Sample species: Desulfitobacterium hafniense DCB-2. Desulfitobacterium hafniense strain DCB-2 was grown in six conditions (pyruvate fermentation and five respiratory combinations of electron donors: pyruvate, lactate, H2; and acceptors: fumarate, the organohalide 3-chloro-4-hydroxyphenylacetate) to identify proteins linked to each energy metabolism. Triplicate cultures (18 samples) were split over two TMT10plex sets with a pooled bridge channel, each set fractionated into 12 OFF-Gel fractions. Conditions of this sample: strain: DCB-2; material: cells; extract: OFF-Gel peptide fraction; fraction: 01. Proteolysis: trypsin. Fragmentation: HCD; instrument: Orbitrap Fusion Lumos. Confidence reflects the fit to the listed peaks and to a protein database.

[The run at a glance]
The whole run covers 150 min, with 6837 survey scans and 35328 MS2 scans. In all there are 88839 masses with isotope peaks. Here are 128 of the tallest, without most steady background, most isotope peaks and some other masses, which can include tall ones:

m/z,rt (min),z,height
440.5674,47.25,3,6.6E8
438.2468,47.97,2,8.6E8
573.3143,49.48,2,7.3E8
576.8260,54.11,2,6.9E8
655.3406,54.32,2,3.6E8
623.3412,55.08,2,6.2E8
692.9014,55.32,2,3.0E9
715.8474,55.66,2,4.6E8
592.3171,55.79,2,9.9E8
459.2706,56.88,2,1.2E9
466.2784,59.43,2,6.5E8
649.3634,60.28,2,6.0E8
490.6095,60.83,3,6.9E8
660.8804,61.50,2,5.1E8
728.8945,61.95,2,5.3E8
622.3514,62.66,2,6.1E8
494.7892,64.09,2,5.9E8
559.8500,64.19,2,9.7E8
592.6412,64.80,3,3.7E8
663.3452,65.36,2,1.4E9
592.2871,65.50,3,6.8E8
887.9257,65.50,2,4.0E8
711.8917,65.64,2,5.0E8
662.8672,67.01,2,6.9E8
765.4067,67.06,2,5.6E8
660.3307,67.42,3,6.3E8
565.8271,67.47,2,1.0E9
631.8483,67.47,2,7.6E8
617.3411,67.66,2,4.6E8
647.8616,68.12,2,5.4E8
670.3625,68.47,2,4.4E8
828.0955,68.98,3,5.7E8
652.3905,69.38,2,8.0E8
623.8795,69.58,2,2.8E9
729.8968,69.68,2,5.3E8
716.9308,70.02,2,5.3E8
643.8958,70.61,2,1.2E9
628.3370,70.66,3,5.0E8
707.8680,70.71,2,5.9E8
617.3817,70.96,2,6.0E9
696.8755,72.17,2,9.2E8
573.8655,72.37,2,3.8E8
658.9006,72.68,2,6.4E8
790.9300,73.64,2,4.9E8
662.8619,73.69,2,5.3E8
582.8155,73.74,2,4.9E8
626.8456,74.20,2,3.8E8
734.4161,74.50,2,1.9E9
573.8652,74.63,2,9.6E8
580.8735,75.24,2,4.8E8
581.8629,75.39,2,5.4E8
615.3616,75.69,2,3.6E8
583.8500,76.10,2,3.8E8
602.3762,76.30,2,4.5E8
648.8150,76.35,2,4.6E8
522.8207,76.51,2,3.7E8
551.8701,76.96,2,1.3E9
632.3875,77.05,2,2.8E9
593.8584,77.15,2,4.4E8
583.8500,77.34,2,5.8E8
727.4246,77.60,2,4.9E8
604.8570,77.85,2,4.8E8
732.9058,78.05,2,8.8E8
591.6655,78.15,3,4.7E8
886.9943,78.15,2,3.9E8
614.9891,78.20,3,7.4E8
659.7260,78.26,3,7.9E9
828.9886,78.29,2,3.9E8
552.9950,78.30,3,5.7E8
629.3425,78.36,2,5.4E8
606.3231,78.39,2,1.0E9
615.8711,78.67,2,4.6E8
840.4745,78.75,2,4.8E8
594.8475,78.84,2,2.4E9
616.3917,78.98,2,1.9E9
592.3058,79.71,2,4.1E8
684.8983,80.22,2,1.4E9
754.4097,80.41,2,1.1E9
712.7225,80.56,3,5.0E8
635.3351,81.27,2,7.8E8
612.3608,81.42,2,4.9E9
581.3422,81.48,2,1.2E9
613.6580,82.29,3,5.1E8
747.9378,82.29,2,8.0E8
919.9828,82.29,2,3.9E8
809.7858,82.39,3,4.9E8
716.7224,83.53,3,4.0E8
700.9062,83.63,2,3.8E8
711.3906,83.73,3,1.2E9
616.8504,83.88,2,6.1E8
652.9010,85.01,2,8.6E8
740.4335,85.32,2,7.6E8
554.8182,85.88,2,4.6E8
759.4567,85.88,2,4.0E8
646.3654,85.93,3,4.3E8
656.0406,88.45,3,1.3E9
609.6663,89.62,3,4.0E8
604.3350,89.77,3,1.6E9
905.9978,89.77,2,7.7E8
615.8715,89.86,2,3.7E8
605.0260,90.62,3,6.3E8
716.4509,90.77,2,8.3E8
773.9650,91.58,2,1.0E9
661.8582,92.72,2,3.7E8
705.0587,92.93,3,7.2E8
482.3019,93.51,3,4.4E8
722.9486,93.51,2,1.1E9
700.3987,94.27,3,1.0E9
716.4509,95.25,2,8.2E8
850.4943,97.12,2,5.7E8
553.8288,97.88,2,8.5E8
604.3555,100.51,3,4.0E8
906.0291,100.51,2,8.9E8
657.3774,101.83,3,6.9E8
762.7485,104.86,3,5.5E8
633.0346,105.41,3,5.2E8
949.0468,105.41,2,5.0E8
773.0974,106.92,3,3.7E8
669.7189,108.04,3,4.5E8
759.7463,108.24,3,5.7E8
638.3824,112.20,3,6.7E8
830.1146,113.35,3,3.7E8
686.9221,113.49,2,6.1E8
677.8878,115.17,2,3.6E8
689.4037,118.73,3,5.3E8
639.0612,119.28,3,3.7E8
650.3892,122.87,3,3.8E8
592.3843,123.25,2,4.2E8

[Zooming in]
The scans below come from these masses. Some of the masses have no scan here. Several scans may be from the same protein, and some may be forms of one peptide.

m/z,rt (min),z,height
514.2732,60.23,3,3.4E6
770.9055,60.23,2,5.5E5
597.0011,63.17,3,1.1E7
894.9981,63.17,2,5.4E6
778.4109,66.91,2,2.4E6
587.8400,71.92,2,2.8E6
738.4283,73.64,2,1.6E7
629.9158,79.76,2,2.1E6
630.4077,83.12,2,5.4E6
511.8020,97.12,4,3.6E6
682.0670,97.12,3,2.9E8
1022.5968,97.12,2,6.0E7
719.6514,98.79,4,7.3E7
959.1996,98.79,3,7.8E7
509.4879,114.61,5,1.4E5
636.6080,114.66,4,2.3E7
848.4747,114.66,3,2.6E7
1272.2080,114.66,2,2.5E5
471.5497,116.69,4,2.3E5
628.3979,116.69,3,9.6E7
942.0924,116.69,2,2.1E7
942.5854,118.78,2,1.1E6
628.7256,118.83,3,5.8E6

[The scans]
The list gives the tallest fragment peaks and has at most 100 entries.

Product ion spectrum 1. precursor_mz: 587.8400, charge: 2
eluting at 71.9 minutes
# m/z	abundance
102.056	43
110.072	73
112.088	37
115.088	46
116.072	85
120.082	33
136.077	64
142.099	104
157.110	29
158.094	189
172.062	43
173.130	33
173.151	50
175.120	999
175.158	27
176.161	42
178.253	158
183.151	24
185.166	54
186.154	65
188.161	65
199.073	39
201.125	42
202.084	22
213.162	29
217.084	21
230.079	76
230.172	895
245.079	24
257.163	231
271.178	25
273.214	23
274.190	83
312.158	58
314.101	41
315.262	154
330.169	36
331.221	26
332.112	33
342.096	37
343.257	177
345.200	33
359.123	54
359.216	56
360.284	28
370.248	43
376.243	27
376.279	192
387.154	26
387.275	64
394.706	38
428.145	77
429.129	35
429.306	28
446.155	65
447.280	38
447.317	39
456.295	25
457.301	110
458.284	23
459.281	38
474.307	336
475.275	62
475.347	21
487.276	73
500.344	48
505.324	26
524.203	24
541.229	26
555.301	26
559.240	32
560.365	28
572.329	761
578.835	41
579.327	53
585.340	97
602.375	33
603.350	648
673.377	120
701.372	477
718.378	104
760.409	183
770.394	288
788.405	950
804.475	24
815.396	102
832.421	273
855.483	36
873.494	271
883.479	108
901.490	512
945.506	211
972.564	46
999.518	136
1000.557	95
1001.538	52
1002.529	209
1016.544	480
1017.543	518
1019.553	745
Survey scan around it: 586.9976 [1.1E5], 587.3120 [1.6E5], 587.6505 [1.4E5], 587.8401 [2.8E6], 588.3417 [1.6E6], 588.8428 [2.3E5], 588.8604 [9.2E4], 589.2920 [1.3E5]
Suggested sequence: [TMT6plex]-LNDESLVR - very high, 99%
Peak labels:
175.120 y1
274.190 y2
387.275 y3
474.307 y4
603.350 y5
718.378 y6
832.421 y7
343.257 b1
457.301 b2
572.329 b3
701.372 b4
788.405 b5
901.490 b6
1000.557 b7
157.110 y1-H2O
158.094 y1-NH3
257.163 y2-NH3
370.248 y3-NH3
456.295 y4-H2O
585.340 y5-H2O
815.396 y7-NH3
555.301 b3-NH3
770.394 b5-H2O
883.479 b6-H2O
315.262 a1
429.306 a2
673.377 a4
760.409 a5
873.494 a6
972.564 a7
578.835 precursor-H2O++
579.327 precursor-NH3++
173.130 int(SL-CO)
185.166 int(LV-CO)
199.073 int(ES-H2O)
201.125 int(SL)
202.084 int(ND-CO)
213.162 int(LV)
217.084 int(ES)
230.079 int(ND)
245.079 int(DE)
312.158 int(ESL-H2O)
314.101 int(DES-H2O)
330.169 int(ESL)
332.112 int(DES)
359.123 int(NDE)
446.155 int(NDES)
102.056 immonium E
112.088 immonium R-NH3
230.172 tag ion

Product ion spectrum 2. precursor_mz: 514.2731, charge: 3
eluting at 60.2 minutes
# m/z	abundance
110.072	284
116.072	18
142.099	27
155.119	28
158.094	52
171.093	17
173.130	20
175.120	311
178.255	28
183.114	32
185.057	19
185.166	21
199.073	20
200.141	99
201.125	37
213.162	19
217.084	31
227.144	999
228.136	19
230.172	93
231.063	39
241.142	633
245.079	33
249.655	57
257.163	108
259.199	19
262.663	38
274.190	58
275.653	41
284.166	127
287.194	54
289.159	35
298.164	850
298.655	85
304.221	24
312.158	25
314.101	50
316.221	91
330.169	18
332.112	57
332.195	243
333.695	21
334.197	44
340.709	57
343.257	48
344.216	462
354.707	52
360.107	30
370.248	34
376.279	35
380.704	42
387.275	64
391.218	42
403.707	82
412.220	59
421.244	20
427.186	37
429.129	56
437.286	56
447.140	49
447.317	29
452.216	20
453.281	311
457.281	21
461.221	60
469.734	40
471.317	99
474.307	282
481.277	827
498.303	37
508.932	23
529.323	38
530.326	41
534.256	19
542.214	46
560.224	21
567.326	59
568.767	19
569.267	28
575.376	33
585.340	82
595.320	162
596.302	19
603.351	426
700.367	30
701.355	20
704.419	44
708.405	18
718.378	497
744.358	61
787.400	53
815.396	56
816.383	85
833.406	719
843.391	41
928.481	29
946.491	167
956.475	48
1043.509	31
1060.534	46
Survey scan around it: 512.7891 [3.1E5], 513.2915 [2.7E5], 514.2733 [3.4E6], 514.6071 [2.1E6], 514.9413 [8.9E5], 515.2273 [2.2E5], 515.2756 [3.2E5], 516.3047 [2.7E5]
Compared with scan 1, this peptide measures about 366.13 Da heavier. Shared peaks include scan 1's y1, y2, y3, y4, y5 and y6.
Suggested sequence: [TMT6plex]-GGHNLN[Deamidated]DESLVR - very high, 99%
Peak labels:
175.120 y1
274.190 y2
387.275 y3
474.307 y4
603.351 y5
718.378 y6
833.406 y7
946.491 y8
1060.534 y9
287.194 b1
344.216 b2
481.277 b3
241.142 b3++
595.320 b4
298.164 b4++
708.405 b5
354.707 b5++
412.220 b6++
469.734 b7++
534.256 b8++
158.094 y1-NH3
257.163 y2-NH3
370.248 y3-NH3
457.281 y4-NH3
585.340 y5-H2O
700.367 y6-H2O
701.355 y6-NH3
815.396 y7-H2O
816.383 y7-NH3
928.481 y8-H2O
1043.509 y9-NH3
289.159 b4-H2O++
403.707 b6-NH3++
461.221 b7-NH3++
568.767 b9-H2O++
259.199 a1
316.221 a2
453.281 a3
567.326 a4
173.130 int(SL-CO)
183.114 int(SL-H2O)
185.166 int(LV-CO)
199.073 int(ES-H2O)
200.141 int(NL-CO)
201.125 int(SL)
213.162 int(LV)
217.084 int(ES)
228.136 int(NL)
231.063 int(N[Deamidated]D)
245.079 int(DE)
312.158 int(ESL-H2O)
314.101 int(DES-H2O)
330.169 int(ESL)
332.112 int(DES)
360.107 int(N[Deamidated]DE)
447.140 int(N[Deamidated]DES)
110.072 immonium H
230.172 tag ion

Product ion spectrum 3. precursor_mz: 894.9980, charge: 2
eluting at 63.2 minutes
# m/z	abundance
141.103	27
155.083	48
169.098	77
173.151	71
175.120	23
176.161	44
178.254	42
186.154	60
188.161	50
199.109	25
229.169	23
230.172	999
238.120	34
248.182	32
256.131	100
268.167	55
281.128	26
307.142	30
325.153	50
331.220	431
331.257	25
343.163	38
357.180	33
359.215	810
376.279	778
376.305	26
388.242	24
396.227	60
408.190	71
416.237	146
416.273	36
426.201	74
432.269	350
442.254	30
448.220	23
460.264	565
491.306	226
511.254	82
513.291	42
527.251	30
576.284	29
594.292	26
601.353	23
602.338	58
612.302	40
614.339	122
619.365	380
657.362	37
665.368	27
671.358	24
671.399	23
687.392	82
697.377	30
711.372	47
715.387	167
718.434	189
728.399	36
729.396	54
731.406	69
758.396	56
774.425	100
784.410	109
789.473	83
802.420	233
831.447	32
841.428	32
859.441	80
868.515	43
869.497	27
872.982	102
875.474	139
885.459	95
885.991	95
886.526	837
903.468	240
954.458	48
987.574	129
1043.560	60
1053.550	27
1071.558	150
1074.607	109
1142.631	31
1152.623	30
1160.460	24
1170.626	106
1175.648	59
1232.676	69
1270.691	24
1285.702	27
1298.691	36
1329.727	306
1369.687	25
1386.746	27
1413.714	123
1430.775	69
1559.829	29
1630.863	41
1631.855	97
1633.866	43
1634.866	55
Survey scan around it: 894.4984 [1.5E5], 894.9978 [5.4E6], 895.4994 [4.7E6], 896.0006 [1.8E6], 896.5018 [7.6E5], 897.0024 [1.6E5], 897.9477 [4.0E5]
Suggested sequence: [TMT6plex]-ETPGTSTPAVQDK[TMT6plex] - very high, 99%
Peak labels:
376.279 y1
491.306 y2
619.365 y3
718.434 y4
789.473 y5
886.526 y6
987.574 y7
1074.607 y8
1175.648 y9
1232.676 y10
1329.727 y11
665.368 y11++
1430.775 y12
359.215 b1
460.264 b2
614.339 b4
715.387 b5
802.420 b6
903.468 b7
1071.558 b9
1170.626 b10
1298.691 b11
1413.714 b12
601.353 y3-H2O
602.338 y3-NH3
868.515 y6-H2O
869.497 y6-NH3
442.254 b2-H2O
697.377 b5-H2O
784.410 b6-H2O
885.459 b7-H2O
1053.550 b9-H2O
1152.623 b10-H2O
331.220 a1
432.269 a2
687.392 a5
774.425 a6
875.474 a7
1043.560 a9
1142.631 a10
1270.691 a11
885.991 precursor-H2O++
141.103 int(PA-CO)
155.083 int(PG)
169.098 int(PA)
199.109 int(TP)
238.120 int(TPG-H2O)
256.131 int(TPG)
268.167 int(PAV)
343.163 int(VQD)
357.180 int(TPGT)
396.227 int(PAVQ)
511.254 int(PAVQD)
230.172 tag ion

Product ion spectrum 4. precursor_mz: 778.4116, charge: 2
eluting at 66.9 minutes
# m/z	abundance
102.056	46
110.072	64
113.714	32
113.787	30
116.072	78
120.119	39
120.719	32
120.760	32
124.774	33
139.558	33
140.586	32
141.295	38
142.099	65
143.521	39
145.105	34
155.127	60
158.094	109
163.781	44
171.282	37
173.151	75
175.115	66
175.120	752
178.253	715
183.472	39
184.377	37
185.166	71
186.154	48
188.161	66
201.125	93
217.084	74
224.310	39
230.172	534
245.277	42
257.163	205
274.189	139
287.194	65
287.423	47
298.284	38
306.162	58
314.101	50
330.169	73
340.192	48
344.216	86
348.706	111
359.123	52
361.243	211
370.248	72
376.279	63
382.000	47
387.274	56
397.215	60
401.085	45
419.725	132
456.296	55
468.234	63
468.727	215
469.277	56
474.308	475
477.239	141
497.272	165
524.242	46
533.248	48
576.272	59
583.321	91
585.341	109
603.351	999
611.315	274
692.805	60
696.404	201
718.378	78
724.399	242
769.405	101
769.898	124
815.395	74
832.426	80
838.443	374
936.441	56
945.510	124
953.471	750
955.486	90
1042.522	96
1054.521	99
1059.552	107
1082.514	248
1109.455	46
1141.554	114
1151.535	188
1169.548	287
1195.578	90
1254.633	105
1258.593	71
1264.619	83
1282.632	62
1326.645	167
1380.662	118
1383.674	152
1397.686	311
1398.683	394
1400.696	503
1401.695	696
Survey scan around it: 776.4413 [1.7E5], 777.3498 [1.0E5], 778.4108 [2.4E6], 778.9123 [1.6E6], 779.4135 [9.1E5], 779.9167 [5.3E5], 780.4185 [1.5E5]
Relative to scan 2, the neutral mass is about 15.01 Da heavier. Shared peaks include that scan's b1, b2, y1, y2, y3, y4, y5 and y6. Moved by the same mass, divided by the ion's charge: that scan's b6++ to 419.725, b7++ to 477.239.
Suggested sequence: [TMT6plex]-GGH[Oxidation]NLNDESLVR - high, 90%
Peak labels:
175.120 y1
274.189 y2
387.274 y3
474.308 y4
603.351 y5
718.378 y6
832.426 y7
945.510 y8
1059.552 y9
287.194 b1
344.216 b2
497.272 b3
611.315 b4
724.399 b5
838.443 b6
419.725 b6++
953.471 b7
477.239 b7++
1082.514 b8
1169.548 b9
1282.632 b10
158.094 y1-NH3
257.163 y2-NH3
370.248 y3-NH3
456.296 y4-H2O
585.341 y5-H2O
815.395 y7-NH3
1042.522 y9-NH3
1195.578 y10-NH3
936.441 b7-NH3
468.234 b7-H2O++
468.727 b7-NH3++
533.248 b8-NH3++
1151.535 b9-H2O
576.272 b9-H2O++
1264.619 b10-H2O
469.277 a3
583.321 a4
696.404 a5
1054.521 a8
1141.554 a9
1254.633 a10
769.405 precursor-H2O++
769.898 precursor-NH3++
201.125 int(SL)
217.084 int(ES)
330.169 int(ESL)
359.123 int(NDE)
102.056 immonium E
110.072 immonium H
230.172 tag ion

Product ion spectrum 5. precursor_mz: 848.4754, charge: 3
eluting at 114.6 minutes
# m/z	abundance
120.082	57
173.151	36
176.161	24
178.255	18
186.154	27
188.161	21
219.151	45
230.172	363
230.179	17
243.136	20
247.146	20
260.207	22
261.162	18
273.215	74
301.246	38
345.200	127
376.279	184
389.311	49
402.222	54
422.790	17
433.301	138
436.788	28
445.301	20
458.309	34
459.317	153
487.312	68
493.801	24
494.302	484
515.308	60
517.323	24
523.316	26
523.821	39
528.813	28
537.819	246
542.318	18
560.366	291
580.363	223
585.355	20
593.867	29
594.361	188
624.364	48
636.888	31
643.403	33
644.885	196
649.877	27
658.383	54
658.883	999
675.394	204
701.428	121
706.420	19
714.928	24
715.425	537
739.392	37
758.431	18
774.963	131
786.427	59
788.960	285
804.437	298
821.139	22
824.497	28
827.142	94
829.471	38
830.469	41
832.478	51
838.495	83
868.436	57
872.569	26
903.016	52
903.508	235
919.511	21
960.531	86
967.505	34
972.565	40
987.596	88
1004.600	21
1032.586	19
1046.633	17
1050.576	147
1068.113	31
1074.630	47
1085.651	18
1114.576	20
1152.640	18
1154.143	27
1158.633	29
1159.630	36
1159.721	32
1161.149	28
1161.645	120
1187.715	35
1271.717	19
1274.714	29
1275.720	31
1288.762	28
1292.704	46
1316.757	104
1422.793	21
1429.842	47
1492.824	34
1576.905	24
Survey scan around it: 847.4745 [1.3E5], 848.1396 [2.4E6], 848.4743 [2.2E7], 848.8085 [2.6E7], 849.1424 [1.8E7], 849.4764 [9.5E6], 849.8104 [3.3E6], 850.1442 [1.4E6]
Suggested sequence: [TMT6plex]-DGIK[TMT6plex]DSIELFVEDTM[Oxidation]K[TMT6plex] - very high, 99%
Peak labels:
376.279 y1
523.316 y2
624.364 y3
739.392 y4
868.436 y5
967.505 y6
1114.576 y7
345.200 b1
402.222 b2
515.308 b3
872.569 b4
436.788 b4++
987.596 b5
494.302 b5++
1074.630 b6
537.819 b6++
1187.715 b7
594.361 b7++
1316.757 b8
658.883 b8++
1429.842 b9
715.425 b9++
1576.905 b10
788.960 b10++
838.495 b11++
903.016 b12++
960.531 b13++
459.317 y2-CH4SO
560.366 y3-CH4SO
675.394 y4-CH4SO
804.437 y5-CH4SO
903.508 y6-CH4SO
1050.576 y7-CH4SO
1292.704 y9-CH4SO
1492.824 y11-CH4SO
528.813 b6-H2O++
585.355 b7-H2O++
649.877 b8-H2O++
706.420 b9-H2O++
487.312 a3
1046.633 a6
1159.721 a7
1288.762 a8
827.142 precursor-CH4SO+++
219.151 int(FV-CO)
243.136 int(IE)
247.146 int(FV)
261.162 int(LF)
643.403 int(GIK[TMT6plex]D)
120.082 immonium F
230.172 tag ion

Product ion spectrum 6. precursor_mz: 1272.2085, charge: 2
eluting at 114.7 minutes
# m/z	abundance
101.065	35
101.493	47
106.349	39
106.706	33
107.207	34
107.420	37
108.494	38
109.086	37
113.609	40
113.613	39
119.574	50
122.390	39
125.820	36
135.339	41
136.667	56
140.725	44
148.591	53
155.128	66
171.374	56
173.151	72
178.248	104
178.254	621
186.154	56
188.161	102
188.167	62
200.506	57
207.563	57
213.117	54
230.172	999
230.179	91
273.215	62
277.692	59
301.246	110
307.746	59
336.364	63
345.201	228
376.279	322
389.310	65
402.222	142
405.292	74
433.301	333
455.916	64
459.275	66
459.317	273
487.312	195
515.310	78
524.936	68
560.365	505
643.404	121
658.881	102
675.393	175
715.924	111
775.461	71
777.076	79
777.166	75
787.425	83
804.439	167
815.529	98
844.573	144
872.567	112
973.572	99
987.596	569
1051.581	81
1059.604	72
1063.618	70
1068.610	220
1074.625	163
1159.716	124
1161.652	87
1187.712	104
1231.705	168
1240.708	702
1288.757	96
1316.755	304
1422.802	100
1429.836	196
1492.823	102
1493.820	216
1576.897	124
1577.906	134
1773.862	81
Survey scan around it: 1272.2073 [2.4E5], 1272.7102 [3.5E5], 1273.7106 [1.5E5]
Same neutral mass as scan 5, at another charge and at about the same time. Shared peaks include scan 5's b5, b6, b7, b8, b8++, b9, b10 and y1.
Suggested sequence: [TMT6plex]-DGIK[TMT6plex]DSIELFVEDTM[Oxidation]K[TMT6plex] - very high, 99%
Peak labels:
376.279 y1
345.201 b1
402.222 b2
515.310 b3
872.567 b4
987.596 b5
1074.625 b6
1187.712 b7
1316.755 b8
658.881 b8++
1429.836 b9
1576.897 b10
459.317 y2-CH4SO
560.365 y3-CH4SO
675.393 y4-CH4SO
804.439 y5-CH4SO
1492.823 y11-CH4SO
487.312 a3
844.573 a4
1159.716 a7
1288.757 a8
643.404 int(GIK[TMT6plex]D)
230.172 tag ion
1577.906 b10 iso1

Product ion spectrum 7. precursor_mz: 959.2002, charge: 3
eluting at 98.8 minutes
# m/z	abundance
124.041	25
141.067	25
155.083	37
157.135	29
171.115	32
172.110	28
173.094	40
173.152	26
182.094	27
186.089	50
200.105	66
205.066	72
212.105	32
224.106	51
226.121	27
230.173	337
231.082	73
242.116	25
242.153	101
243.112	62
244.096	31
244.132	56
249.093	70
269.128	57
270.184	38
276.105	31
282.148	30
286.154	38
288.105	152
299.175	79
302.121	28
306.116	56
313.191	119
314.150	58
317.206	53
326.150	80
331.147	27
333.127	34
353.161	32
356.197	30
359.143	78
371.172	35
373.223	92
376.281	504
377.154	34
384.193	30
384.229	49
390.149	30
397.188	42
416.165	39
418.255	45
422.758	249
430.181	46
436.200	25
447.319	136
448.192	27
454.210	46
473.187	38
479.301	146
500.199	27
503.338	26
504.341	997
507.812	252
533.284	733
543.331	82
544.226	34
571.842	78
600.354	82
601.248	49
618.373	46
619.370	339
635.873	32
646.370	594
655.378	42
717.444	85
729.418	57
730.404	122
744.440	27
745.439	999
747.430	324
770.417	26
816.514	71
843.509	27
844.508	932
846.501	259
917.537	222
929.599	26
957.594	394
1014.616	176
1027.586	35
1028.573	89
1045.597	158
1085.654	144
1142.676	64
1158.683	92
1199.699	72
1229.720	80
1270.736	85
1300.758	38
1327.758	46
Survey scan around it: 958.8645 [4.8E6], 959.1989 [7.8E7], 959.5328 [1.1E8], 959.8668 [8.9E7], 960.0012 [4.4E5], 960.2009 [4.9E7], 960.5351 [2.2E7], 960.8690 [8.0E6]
Suggested sequence: [TMT6plex]-STDIVVIGAGGAGM[Oxidation]TAAIQAVQDGAK[TMT6plex] - very high, 99%
Peak labels:
376.281 y1
447.319 y2
504.341 y3
619.370 y4
747.430 y5
846.501 y6
917.537 y7
1045.597 y8
1158.683 y9
1229.720 y10
1300.758 y11
317.206 b1
418.255 b2
533.284 b3
646.370 b4
745.439 b5
844.508 b6
957.594 b7
1014.616 b8
1085.654 b9
1142.676 b10
1199.699 b11
1270.736 b12
1327.758 b13
729.418 y5-H2O
730.404 y5-NH3
1027.586 y8-H2O
1028.573 y8-NH3
618.373 a4
717.444 a5
816.514 a6
929.599 a7
155.083 int(TA-H2O)
171.115 int(IG)
172.110 int(QA-CO)
173.094 int(TA)
186.089 int(GAG)
200.105 int(QA)
205.066 int(GM[Oxidation])
226.121 int(TAA-H2O)
231.082 int(M[Oxidation]T-H2O)
242.153 int(IQ)
243.112 int(GAGG)
244.096 int(QD)
244.132 int(TAA)
249.093 int(M[Oxidation]T)
270.184 int(VIG)
276.105 int(AGM[Oxidation])
288.105 int(GM[Oxidation]T-H2O)
299.175 int(QAV)
306.116 int(GM[Oxidation]T)
313.191 int(AIQ)
333.127 int(GAGM[Oxidation])
377.154 int(AGM[Oxidation]T)
384.229 int(AAIQ)
230.173 tag ion

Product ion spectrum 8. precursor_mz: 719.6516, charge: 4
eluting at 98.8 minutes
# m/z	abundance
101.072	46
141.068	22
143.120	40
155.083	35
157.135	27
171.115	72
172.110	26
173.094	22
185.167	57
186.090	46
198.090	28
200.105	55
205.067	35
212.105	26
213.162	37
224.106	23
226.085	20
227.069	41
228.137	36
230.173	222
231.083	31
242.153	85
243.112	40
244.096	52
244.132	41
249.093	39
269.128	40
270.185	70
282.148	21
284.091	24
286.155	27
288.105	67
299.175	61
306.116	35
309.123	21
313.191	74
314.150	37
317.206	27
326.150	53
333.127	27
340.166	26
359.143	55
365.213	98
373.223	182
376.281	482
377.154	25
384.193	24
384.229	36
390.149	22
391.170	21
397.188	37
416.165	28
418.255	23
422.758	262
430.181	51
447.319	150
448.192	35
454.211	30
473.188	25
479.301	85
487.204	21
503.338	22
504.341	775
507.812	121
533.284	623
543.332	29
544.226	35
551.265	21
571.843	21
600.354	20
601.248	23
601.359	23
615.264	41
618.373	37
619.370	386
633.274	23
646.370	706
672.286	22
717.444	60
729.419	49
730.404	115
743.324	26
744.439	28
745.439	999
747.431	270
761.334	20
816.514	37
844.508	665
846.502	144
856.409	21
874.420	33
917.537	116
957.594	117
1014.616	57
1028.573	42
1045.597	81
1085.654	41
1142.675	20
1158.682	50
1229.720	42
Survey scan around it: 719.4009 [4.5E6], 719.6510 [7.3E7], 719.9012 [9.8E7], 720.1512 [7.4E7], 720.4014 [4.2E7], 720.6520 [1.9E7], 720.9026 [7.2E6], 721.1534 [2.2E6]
The same neutral mass as scan 7, at another charge and at about the same time. Shared peaks include that scan's y3, y4, y5, y6, y7, y8, y9 and y10.
Suggested sequence: [TMT6plex]-STDIVVIGAGGAGM[Oxidation]TAAIQAVQDGAK[TMT6plex] - very high, 99%
Peak labels:
376.281 y1
447.319 y2
504.341 y3
619.370 y4
747.431 y5
846.502 y6
917.537 y7
1045.597 y8
1158.682 y9
1229.720 y10
317.206 b1
418.255 b2
533.284 b3
646.370 b4
745.439 b5
844.508 b6
957.594 b7
1014.616 b8
1085.654 b9
1142.675 b10
601.359 y4-H2O
729.419 y5-H2O
730.404 y5-NH3
365.213 y5-H2O++
1028.573 y8-NH3
618.373 a4
717.444 a5
816.514 a6
143.120 int(IG-CO)
155.083 int(TA-H2O)
171.115 int(IG)
172.110 int(QA-CO)
173.094 int(TA)
185.167 int(IV-CO)
186.090 int(GAG)
200.105 int(QA)
205.067 int(GM[Oxidation])
213.162 int(IV)
228.137 int(VQ)
231.083 int(M[Oxidation]T-H2O)
242.153 int(IQ)
243.112 int(GAGG)
244.096 int(QD)
244.132 int(TAA)
249.093 int(M[Oxidation]T)
270.185 int(VIG)
288.105 int(GM[Oxidation]T-H2O)
299.175 int(QAV)
306.116 int(GM[Oxidation]T)
313.191 int(AIQ)
333.127 int(GAGM[Oxidation])
377.154 int(AGM[Oxidation]T)
384.229 int(AAIQ)
391.170 int(M[Oxidation]TAA)
101.072 immonium Q
230.173 tag ion

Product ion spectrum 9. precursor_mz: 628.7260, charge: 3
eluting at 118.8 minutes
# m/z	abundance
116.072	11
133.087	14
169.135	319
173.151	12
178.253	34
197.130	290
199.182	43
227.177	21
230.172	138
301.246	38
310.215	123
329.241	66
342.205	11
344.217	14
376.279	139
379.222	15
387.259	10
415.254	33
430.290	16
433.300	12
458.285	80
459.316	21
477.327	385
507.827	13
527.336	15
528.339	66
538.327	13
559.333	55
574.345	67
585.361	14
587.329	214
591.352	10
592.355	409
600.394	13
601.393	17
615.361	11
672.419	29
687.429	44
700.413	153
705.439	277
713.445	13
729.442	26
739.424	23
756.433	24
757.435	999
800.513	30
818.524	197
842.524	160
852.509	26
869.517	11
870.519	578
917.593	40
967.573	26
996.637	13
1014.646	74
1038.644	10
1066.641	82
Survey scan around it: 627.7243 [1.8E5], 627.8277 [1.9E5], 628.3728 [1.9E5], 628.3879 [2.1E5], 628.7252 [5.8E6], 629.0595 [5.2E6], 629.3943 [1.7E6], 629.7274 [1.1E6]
Suggested sequence: [TMT6plex]-VEELGIPVLLN[Deamidated]TK[TMT6plex] - very high, 99%
Peak labels:
376.279 y1
477.327 y2
592.355 y3
705.439 y4
818.524 y5
917.593 y6
1014.646 y7
507.827 y7++
329.241 b1
458.285 b2
587.329 b3
700.413 b4
757.435 b5
870.519 b6
967.573 b7
1066.641 b8
459.316 y2-H2O
574.345 y3-H2O
687.429 y4-H2O
344.217 y4-H2O++
800.513 y5-H2O
996.637 y7-H2O
739.424 b5-H2O
852.509 b6-H2O
301.246 a1
430.290 a2
559.333 a3
672.419 a4
729.442 a5
842.524 a6
1038.644 a8
169.135 int(PV-CO)
197.130 int(PV)
199.182 int(LL-CO)
227.177 int(LL)
310.215 int(IPV)
342.205 int(LLN[Deamidated])
538.327 int(PVLLN[Deamidated])
230.172 tag ion

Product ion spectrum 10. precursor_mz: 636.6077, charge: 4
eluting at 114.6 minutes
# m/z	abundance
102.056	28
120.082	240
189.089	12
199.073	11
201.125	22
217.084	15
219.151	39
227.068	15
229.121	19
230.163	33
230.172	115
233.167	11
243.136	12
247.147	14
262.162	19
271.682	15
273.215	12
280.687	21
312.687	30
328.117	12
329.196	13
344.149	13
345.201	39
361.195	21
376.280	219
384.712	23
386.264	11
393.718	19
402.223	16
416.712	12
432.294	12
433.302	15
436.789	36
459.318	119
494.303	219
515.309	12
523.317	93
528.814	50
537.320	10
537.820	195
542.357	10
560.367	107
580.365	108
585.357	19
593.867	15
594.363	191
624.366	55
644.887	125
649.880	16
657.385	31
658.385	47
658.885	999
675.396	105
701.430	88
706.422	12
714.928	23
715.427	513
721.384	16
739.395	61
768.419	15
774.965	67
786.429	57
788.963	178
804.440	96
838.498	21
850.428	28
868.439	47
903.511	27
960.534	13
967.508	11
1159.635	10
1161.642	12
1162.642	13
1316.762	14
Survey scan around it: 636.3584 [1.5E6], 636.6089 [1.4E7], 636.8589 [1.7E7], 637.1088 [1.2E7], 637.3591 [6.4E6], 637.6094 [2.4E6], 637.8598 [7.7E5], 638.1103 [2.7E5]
Same neutral mass as scan 6, at another charge and at about the same time. Recurring here: scan 6's b1, b2, b3, b8, b8++ and y1.
Suggested sequence: [TMT6plex]-DGIK[TMT6plex]DSIELFVEDTM[Oxidation]K[TMT6plex] - very high, 99%
Peak labels:
376.280 y1
523.317 y2
262.162 y2++
624.366 y3
312.687 y3++
739.395 y4
868.439 y5
967.508 y6
345.201 b1
402.223 b2
515.309 b3
436.789 b4++
494.303 b5++
537.820 b6++
594.363 b7++
1316.762 b8
658.885 b8++
715.427 b9++
788.963 b10++
838.498 b11++
960.534 b13++
459.318 y2-CH4SO
230.163 y2-CH4SO++
560.367 y3-CH4SO
280.687 y3-CH4SO++
675.396 y4-CH4SO
721.384 y4-H2O
361.195 y4-H2O++
804.440 y5-CH4SO
850.428 y5-H2O
903.511 y6-CH4SO
528.814 b6-H2O++
585.357 b7-H2O++
649.880 b8-H2O++
706.422 b9-H2O++
189.089 int(DT-CO)
199.073 int(DT-H2O)
201.125 int(SI)
217.084 int(DT)
219.151 int(FV-CO)
229.121 int(VE)
243.136 int(IE)
247.147 int(FV)
344.149 int(VED)
102.056 immonium E
120.082 immonium F
230.172 tag ion

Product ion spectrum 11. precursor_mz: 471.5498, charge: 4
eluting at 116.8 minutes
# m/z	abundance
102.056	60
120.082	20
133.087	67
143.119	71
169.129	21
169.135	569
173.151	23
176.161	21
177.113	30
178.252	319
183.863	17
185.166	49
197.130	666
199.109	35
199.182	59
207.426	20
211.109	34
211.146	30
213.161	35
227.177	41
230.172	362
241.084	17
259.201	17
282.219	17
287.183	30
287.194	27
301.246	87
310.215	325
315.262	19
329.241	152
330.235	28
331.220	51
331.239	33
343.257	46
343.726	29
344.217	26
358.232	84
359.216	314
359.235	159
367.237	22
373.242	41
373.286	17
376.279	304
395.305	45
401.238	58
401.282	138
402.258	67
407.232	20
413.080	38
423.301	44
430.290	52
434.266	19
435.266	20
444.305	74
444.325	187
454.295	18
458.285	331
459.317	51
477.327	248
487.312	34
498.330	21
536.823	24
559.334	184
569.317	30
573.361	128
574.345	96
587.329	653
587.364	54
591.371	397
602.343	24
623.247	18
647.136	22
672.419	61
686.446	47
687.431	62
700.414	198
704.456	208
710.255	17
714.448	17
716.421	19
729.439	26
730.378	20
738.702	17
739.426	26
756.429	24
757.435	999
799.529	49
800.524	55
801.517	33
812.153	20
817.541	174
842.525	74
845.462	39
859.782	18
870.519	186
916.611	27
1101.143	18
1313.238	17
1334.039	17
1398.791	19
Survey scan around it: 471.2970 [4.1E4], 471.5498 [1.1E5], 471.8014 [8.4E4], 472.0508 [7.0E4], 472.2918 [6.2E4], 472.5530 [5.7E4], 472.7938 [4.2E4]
Against scan 9, this peptide measures about 0.99 Da lighter. The peaks in common include scan 9's b1, b2, b3, b4, b5, b6, y1 and y2. Shifted by that mass: that scan's y3 to 591.371, y4 to 704.456, y5 to 817.541, y6 to 916.611.
Suggested sequence: [TMT6plex]-VEELGIPVLLNTK[TMT6plex] - very high, 99%
Peak labels:
376.279 y1
477.327 y2
591.371 y3
704.456 y4
817.541 y5
916.611 y6
329.241 b1
458.285 b2
587.329 b3
700.414 b4
757.435 b5
870.519 b6
459.317 y2-H2O
573.361 y3-H2O
574.345 y3-NH3
287.183 y3-H2O++
686.446 y4-H2O
687.431 y4-NH3
343.726 y4-H2O++
344.217 y4-NH3++
799.529 y5-H2O
498.330 y7-H2O++
569.317 b3-H2O
739.426 b5-H2O
301.246 a1
430.290 a2
559.334 a3
672.419 a4
729.439 a5
842.525 a6
169.135 int(PV-CO)
185.166 int(VL-CO)
197.130 int(PV)
199.182 int(LL-CO)
211.146 int(IP)
213.161 int(VL)
227.177 int(LL)
310.215 int(IPV)
367.237 int(GIPV)
423.301 int(IPVL)
102.056 immonium E
230.172 tag ion

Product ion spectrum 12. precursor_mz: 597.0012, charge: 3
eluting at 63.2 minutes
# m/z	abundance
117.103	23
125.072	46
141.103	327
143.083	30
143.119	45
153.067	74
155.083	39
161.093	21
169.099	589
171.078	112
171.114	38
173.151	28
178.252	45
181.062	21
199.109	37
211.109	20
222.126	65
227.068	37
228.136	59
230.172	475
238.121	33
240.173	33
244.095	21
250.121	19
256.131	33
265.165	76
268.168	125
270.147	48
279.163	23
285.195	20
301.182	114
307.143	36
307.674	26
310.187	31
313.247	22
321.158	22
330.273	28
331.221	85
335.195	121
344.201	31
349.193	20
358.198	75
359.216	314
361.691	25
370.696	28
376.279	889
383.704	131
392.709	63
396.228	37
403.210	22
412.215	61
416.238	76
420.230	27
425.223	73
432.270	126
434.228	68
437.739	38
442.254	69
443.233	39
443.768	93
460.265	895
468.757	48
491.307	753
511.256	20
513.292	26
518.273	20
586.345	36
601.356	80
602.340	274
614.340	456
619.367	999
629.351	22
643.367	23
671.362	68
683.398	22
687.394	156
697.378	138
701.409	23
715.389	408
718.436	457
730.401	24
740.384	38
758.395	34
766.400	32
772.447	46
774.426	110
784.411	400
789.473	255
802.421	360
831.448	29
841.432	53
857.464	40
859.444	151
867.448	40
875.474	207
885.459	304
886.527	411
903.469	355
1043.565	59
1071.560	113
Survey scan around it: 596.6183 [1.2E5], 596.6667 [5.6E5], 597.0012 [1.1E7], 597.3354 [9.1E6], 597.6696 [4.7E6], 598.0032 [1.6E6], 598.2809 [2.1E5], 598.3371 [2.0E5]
The same neutral mass as scan 3, in a different charge state and at about the same time. The peaks in common include scan 3's b7, b9, y1, y2, y3, y4, y5 and y6.
Suggested sequence: [TMT6plex]-ETPGTSTPAVQDK[TMT6plex] - very high, 99%
Peak labels:
376.279 y1
491.307 y2
619.367 y3
310.187 y3++
718.436 y4
789.473 y5
886.527 y6
443.768 y6++
359.216 b1
460.265 b2
614.340 b4
715.389 b5
802.421 b6
903.469 b7
1071.560 b9
601.356 y3-H2O
602.340 y3-NH3
301.182 y3-H2O++
701.409 y4-NH3
772.447 y5-NH3
442.254 b2-H2O
697.378 b5-H2O
784.411 b6-H2O
885.459 b7-H2O
331.221 a1
432.270 a2
586.345 a4
687.394 a5
774.426 a6
875.474 a7
1043.565 a9
141.103 int(PA-CO)
143.119 int(AV-CO)
155.083 int(PG)
169.099 int(PA)
171.114 int(AV)
199.109 int(TP)
228.136 int(VQ)
238.121 int(TPG-H2O)
244.095 int(QD)
256.131 int(TPG)
268.168 int(PAV)
270.147 int(TPA)
396.228 int(PAVQ)
511.256 int(PAVQD)
230.172 tag ion

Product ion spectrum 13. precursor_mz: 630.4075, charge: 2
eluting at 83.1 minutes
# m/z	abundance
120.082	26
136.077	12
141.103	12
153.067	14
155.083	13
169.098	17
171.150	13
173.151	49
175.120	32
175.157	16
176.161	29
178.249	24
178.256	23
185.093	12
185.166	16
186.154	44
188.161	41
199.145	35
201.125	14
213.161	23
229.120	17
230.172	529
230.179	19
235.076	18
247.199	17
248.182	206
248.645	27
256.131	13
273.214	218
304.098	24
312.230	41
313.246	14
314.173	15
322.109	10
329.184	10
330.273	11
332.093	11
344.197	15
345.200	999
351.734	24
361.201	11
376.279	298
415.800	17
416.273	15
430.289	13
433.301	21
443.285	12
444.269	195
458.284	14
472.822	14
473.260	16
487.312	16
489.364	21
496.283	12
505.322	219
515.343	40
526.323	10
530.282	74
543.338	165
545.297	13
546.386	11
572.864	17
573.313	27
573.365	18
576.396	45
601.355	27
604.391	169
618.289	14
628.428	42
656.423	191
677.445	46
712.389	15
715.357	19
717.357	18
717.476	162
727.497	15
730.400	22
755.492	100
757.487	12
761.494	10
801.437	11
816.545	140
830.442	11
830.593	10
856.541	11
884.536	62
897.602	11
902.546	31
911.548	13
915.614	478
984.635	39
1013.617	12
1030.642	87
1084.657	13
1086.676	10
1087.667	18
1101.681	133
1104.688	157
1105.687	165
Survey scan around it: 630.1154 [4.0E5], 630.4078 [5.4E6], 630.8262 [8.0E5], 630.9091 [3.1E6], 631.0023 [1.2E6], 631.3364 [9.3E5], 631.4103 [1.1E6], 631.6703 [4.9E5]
Suggested sequence: [TMT6plex]-N[Deamidated]VVLVEK[TMT6plex] - very high, 99%
Peak labels:
376.279 y1
505.322 y2
604.391 y3
717.476 y4
816.545 y5
915.614 y6
345.200 b1
444.269 b2
543.338 b3
656.423 b4
755.492 b5
884.536 b6
487.312 y2-H2O
897.602 y6-H2O
416.273 a2
515.343 a3
628.428 a4
727.497 a5
856.541 a6
171.150 int(VV-CO)
185.166 int(VL-CO)
199.145 int(VV)
201.125 int(VE-CO)
213.161 int(VL)
229.120 int(VE)
312.230 int(VVL)
230.172 tag ion

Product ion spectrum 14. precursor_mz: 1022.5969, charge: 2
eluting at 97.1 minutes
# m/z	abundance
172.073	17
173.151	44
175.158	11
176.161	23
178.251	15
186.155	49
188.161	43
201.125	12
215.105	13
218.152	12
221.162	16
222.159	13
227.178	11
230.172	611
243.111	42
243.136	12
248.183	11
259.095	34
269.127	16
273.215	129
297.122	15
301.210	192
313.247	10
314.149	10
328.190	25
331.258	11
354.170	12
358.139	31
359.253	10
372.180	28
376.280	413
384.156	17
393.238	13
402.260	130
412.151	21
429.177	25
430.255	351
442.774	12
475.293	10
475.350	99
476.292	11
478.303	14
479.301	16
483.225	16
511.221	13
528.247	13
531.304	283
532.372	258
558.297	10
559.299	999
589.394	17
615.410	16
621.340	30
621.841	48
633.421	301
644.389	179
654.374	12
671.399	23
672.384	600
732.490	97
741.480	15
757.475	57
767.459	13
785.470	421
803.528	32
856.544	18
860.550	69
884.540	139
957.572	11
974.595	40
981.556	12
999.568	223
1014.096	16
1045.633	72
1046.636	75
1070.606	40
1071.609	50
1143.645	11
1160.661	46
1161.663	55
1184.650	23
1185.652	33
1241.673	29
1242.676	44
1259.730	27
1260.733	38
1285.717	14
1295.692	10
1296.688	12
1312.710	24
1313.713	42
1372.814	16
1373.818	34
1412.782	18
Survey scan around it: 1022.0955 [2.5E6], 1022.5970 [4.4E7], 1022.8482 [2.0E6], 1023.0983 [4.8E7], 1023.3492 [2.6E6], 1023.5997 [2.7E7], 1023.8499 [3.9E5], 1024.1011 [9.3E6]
Suggested sequence: [TMT6plex]-AEEILVDANGAVTGVK[TMT6plex] - very high, 99%
Peak labels:
376.280 y1
475.350 y2
532.372 y3
633.421 y4
732.490 y5
803.528 y6
860.550 y7
974.595 y8
1045.633 y9
1160.661 y10
1259.730 y11
1372.814 y12
301.210 b1
430.255 b2
559.299 b3
672.384 b4
785.470 b5
884.540 b6
999.568 b7
1070.606 b8
1184.650 b9
1241.673 b10
1312.710 b11
359.253 y1-NH3
615.410 y4-H2O
957.572 y8-NH3
1143.645 y10-NH3
654.374 b4-H2O
767.459 b5-H2O
981.556 b7-H2O
1295.692 b11-NH3
273.215 a1
402.260 a2
531.304 a3
644.389 a4
757.475 a5
856.544 a6
1014.096 precursor-NH3++
172.073 int(NG)
201.125 int(VT)
215.105 int(VD)
227.178 int(IL)
243.111 int(ANG)
243.136 int(EI)
259.095 int(EE)
314.149 int(ANGA)
328.190 int(LVD)
354.170 int(EEI-H2O)
358.139 int(DANG)
372.180 int(EEI)
230.172 tag ion
1046.636 y9 iso1
1071.609 b8 iso1
1161.663 y10 iso1
1185.652 b9 iso1
1242.676 b10 iso1
1260.733 y11 iso1
1296.688 b11-NH3 iso1

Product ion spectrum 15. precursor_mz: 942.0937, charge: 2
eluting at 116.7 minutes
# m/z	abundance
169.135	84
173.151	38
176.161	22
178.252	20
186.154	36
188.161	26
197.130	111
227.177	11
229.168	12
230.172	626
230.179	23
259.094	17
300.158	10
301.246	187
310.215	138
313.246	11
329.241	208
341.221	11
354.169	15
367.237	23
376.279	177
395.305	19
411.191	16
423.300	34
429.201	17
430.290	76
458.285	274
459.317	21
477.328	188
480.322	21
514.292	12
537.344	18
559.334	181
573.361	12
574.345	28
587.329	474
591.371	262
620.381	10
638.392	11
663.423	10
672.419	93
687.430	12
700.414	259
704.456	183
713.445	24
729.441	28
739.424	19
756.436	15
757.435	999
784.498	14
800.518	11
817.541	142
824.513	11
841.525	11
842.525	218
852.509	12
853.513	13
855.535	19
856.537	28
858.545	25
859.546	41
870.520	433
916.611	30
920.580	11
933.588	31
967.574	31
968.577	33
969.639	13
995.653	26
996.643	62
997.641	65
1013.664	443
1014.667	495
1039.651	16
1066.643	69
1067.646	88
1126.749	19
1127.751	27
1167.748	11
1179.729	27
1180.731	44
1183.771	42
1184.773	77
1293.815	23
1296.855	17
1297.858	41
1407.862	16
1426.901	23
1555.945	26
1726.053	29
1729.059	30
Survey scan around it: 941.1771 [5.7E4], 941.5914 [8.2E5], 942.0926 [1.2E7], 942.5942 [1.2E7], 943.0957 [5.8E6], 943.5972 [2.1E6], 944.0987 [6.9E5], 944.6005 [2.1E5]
Same neutral mass as scan 11, at another charge and at about the same time. Recurring here: scan 11's b5, b6, y1, y2, y3, y4, y5 and y6.
Suggested sequence: [TMT6plex]-VEELGIPVLLNTK[TMT6plex] - very high, 99%
Peak labels:
376.279 y1
477.328 y2
591.371 y3
704.456 y4
817.541 y5
916.611 y6
1013.664 y7
1126.749 y8
1183.771 y9
1296.855 y10
329.241 b1
458.285 b2
587.329 b3
700.414 b4
757.435 b5
870.520 b6
967.574 b7
1066.643 b8
1179.729 b9
459.317 y2-H2O
573.361 y3-H2O
574.345 y3-NH3
687.430 y4-NH3
800.518 y5-NH3
995.653 y7-H2O
996.643 y7-NH3
739.424 b5-H2O
852.509 b6-H2O
301.246 a1
430.290 a2
559.334 a3
672.419 a4
729.441 a5
842.525 a6
169.135 int(PV-CO)
197.130 int(PV)
227.177 int(LL)
259.094 int(EE)
300.158 int(ELG)
310.215 int(IPV)
341.221 int(LLN)
367.237 int(GIPV)
423.300 int(IPVL)
429.201 int(EELG)
537.344 int(PVLLN)
638.392 int(PVLLNT)
230.172 tag ion
853.513 b6-H2O iso1
968.577 b7 iso1
997.641 y7-NH3 iso1
1014.667 y7 iso1
1067.646 b8 iso1

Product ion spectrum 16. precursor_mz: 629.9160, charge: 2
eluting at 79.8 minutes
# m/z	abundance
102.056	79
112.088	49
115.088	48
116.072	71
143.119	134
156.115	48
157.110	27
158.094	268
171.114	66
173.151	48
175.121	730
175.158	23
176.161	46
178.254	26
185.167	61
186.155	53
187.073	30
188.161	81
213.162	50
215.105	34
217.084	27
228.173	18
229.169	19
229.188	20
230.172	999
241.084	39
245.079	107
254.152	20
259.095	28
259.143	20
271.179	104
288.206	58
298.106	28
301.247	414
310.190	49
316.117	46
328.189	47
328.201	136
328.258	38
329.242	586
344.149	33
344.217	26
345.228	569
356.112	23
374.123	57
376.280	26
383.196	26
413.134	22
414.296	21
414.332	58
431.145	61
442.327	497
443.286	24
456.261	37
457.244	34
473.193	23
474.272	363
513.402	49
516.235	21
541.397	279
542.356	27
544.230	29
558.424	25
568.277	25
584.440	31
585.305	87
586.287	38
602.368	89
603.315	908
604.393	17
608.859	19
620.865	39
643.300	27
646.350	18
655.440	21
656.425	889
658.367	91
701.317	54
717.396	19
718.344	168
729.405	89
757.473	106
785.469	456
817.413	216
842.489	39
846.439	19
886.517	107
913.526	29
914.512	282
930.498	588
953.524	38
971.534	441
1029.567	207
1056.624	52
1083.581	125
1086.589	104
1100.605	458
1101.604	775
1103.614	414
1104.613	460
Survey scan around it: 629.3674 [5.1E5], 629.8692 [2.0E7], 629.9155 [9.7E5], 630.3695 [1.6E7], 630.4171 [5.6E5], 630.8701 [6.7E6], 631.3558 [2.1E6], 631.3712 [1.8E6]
Against scan 13, this peptide measures about 0.98 Da lighter. The peaks in common include scan 13's y1 and y3. Moved by the same mass: that scan's b1 to 344.217, b2 to 443.286, b3 to 542.356, b4 to 655.440.
Suggested sequence: [TMT6plex]-NVVLVEK[TMT6plex] - high, 90%
Peak labels:
376.280 y1
604.393 y3
344.217 b1
443.286 b2
542.356 b3
655.440 b4
102.056 immonium E
230.172 tag ion
Probably mixed in: [TMT6plex]-VLVDEEGLR (2+), giving y1 175.121, y2 288.206, y3 345.228, b2 442.327, y4 474.272, b3 541.397, y5 603.315, b4 656.425, y6 718.344, b5 785.469, y7 817.413, b6 914.512, y8 930.498, b7 971.534

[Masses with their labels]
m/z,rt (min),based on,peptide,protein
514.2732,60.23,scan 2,[TMT6plex]-GGHNLN[Deamidated]DESLVR,Urocanate reductase (B8FUP4)
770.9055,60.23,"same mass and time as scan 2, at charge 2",[TMT6plex]-GGHNLN[Deamidated]DESLVR,Urocanate reductase (B8FUP4)
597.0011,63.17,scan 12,[TMT6plex]-ETPGTSTPAVQDK[TMT6plex],Urocanate reductase (B8FUP4)
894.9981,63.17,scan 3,[TMT6plex]-ETPGTSTPAVQDK[TMT6plex],Urocanate reductase (B8FUP4)
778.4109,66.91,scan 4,[TMT6plex]-GGH[Oxidation]NLNDESLVR,Urocanate reductase (B8FUP4)
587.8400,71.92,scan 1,[TMT6plex]-LNDESLVR,Urocanate reductase (B8FUP4)
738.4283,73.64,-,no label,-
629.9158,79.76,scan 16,[TMT6plex]-NVVLVEK[TMT6plex],Urocanate reductase (B8FUP4)
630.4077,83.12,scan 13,[TMT6plex]-N[Deamidated]VVLVEK[TMT6plex],Urocanate reductase (B8FUP4)
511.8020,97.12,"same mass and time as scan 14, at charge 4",[TMT6plex]-AEEILVDANGAVTGVK[TMT6plex],Urocanate reductase (B8FUP4)
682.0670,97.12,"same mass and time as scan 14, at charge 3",[TMT6plex]-AEEILVDANGAVTGVK[TMT6plex],Urocanate reductase (B8FUP4)
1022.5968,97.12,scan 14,[TMT6plex]-AEEILVDANGAVTGVK[TMT6plex],Urocanate reductase (B8FUP4)
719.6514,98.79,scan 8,[TMT6plex]-STDIVVIGAGGAGM[Oxidation]TAAIQAVQDGAK[TMT6plex],Urocanate reductase (B8FUP4)
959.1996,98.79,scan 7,[TMT6plex]-STDIVVIGAGGAGM[Oxidation]TAAIQAVQDGAK[TMT6plex],Urocanate reductase (B8FUP4)
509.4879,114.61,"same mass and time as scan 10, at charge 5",[TMT6plex]-DGIK[TMT6plex]DSIELFVEDTM[Oxidation]K[TMT6plex],Urocanate reductase (B8FUP4)
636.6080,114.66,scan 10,[TMT6plex]-DGIK[TMT6plex]DSIELFVEDTM[Oxidation]K[TMT6plex],Urocanate reductase (B8FUP4)
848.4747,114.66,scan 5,[TMT6plex]-DGIK[TMT6plex]DSIELFVEDTM[Oxidation]K[TMT6plex],Urocanate reductase (B8FUP4)
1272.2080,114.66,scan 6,[TMT6plex]-DGIK[TMT6plex]DSIELFVEDTM[Oxidation]K[TMT6plex],Urocanate reductase (B8FUP4)
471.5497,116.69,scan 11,[TMT6plex]-VEELGIPVLLNTK[TMT6plex],Urocanate reductase (B8FUP4)
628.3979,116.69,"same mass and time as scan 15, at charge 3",[TMT6plex]-VEELGIPVLLNTK[TMT6plex],Urocanate reductase (B8FUP4)
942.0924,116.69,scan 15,[TMT6plex]-VEELGIPVLLNTK[TMT6plex],Urocanate reductase (B8FUP4)
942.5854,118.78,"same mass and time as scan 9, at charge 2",[TMT6plex]-VEELGIPVLLN[Deamidated]TK[TMT6plex],Urocanate reductase (B8FUP4)
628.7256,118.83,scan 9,[TMT6plex]-VEELGIPVLLN[Deamidated]TK[TMT6plex],Urocanate reductase (B8FUP4)

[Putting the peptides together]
- Scans 1, 2, 3, 4, 5, 6, 7, 8, 9, 10, 11, 12, 13, 14, 15 and 16: 8 peptides of Urocanate reductase (Dhaf_4309, B8FUP4). These scans cover residues 29-74, 100-127 and 182-210 of its 598 residues.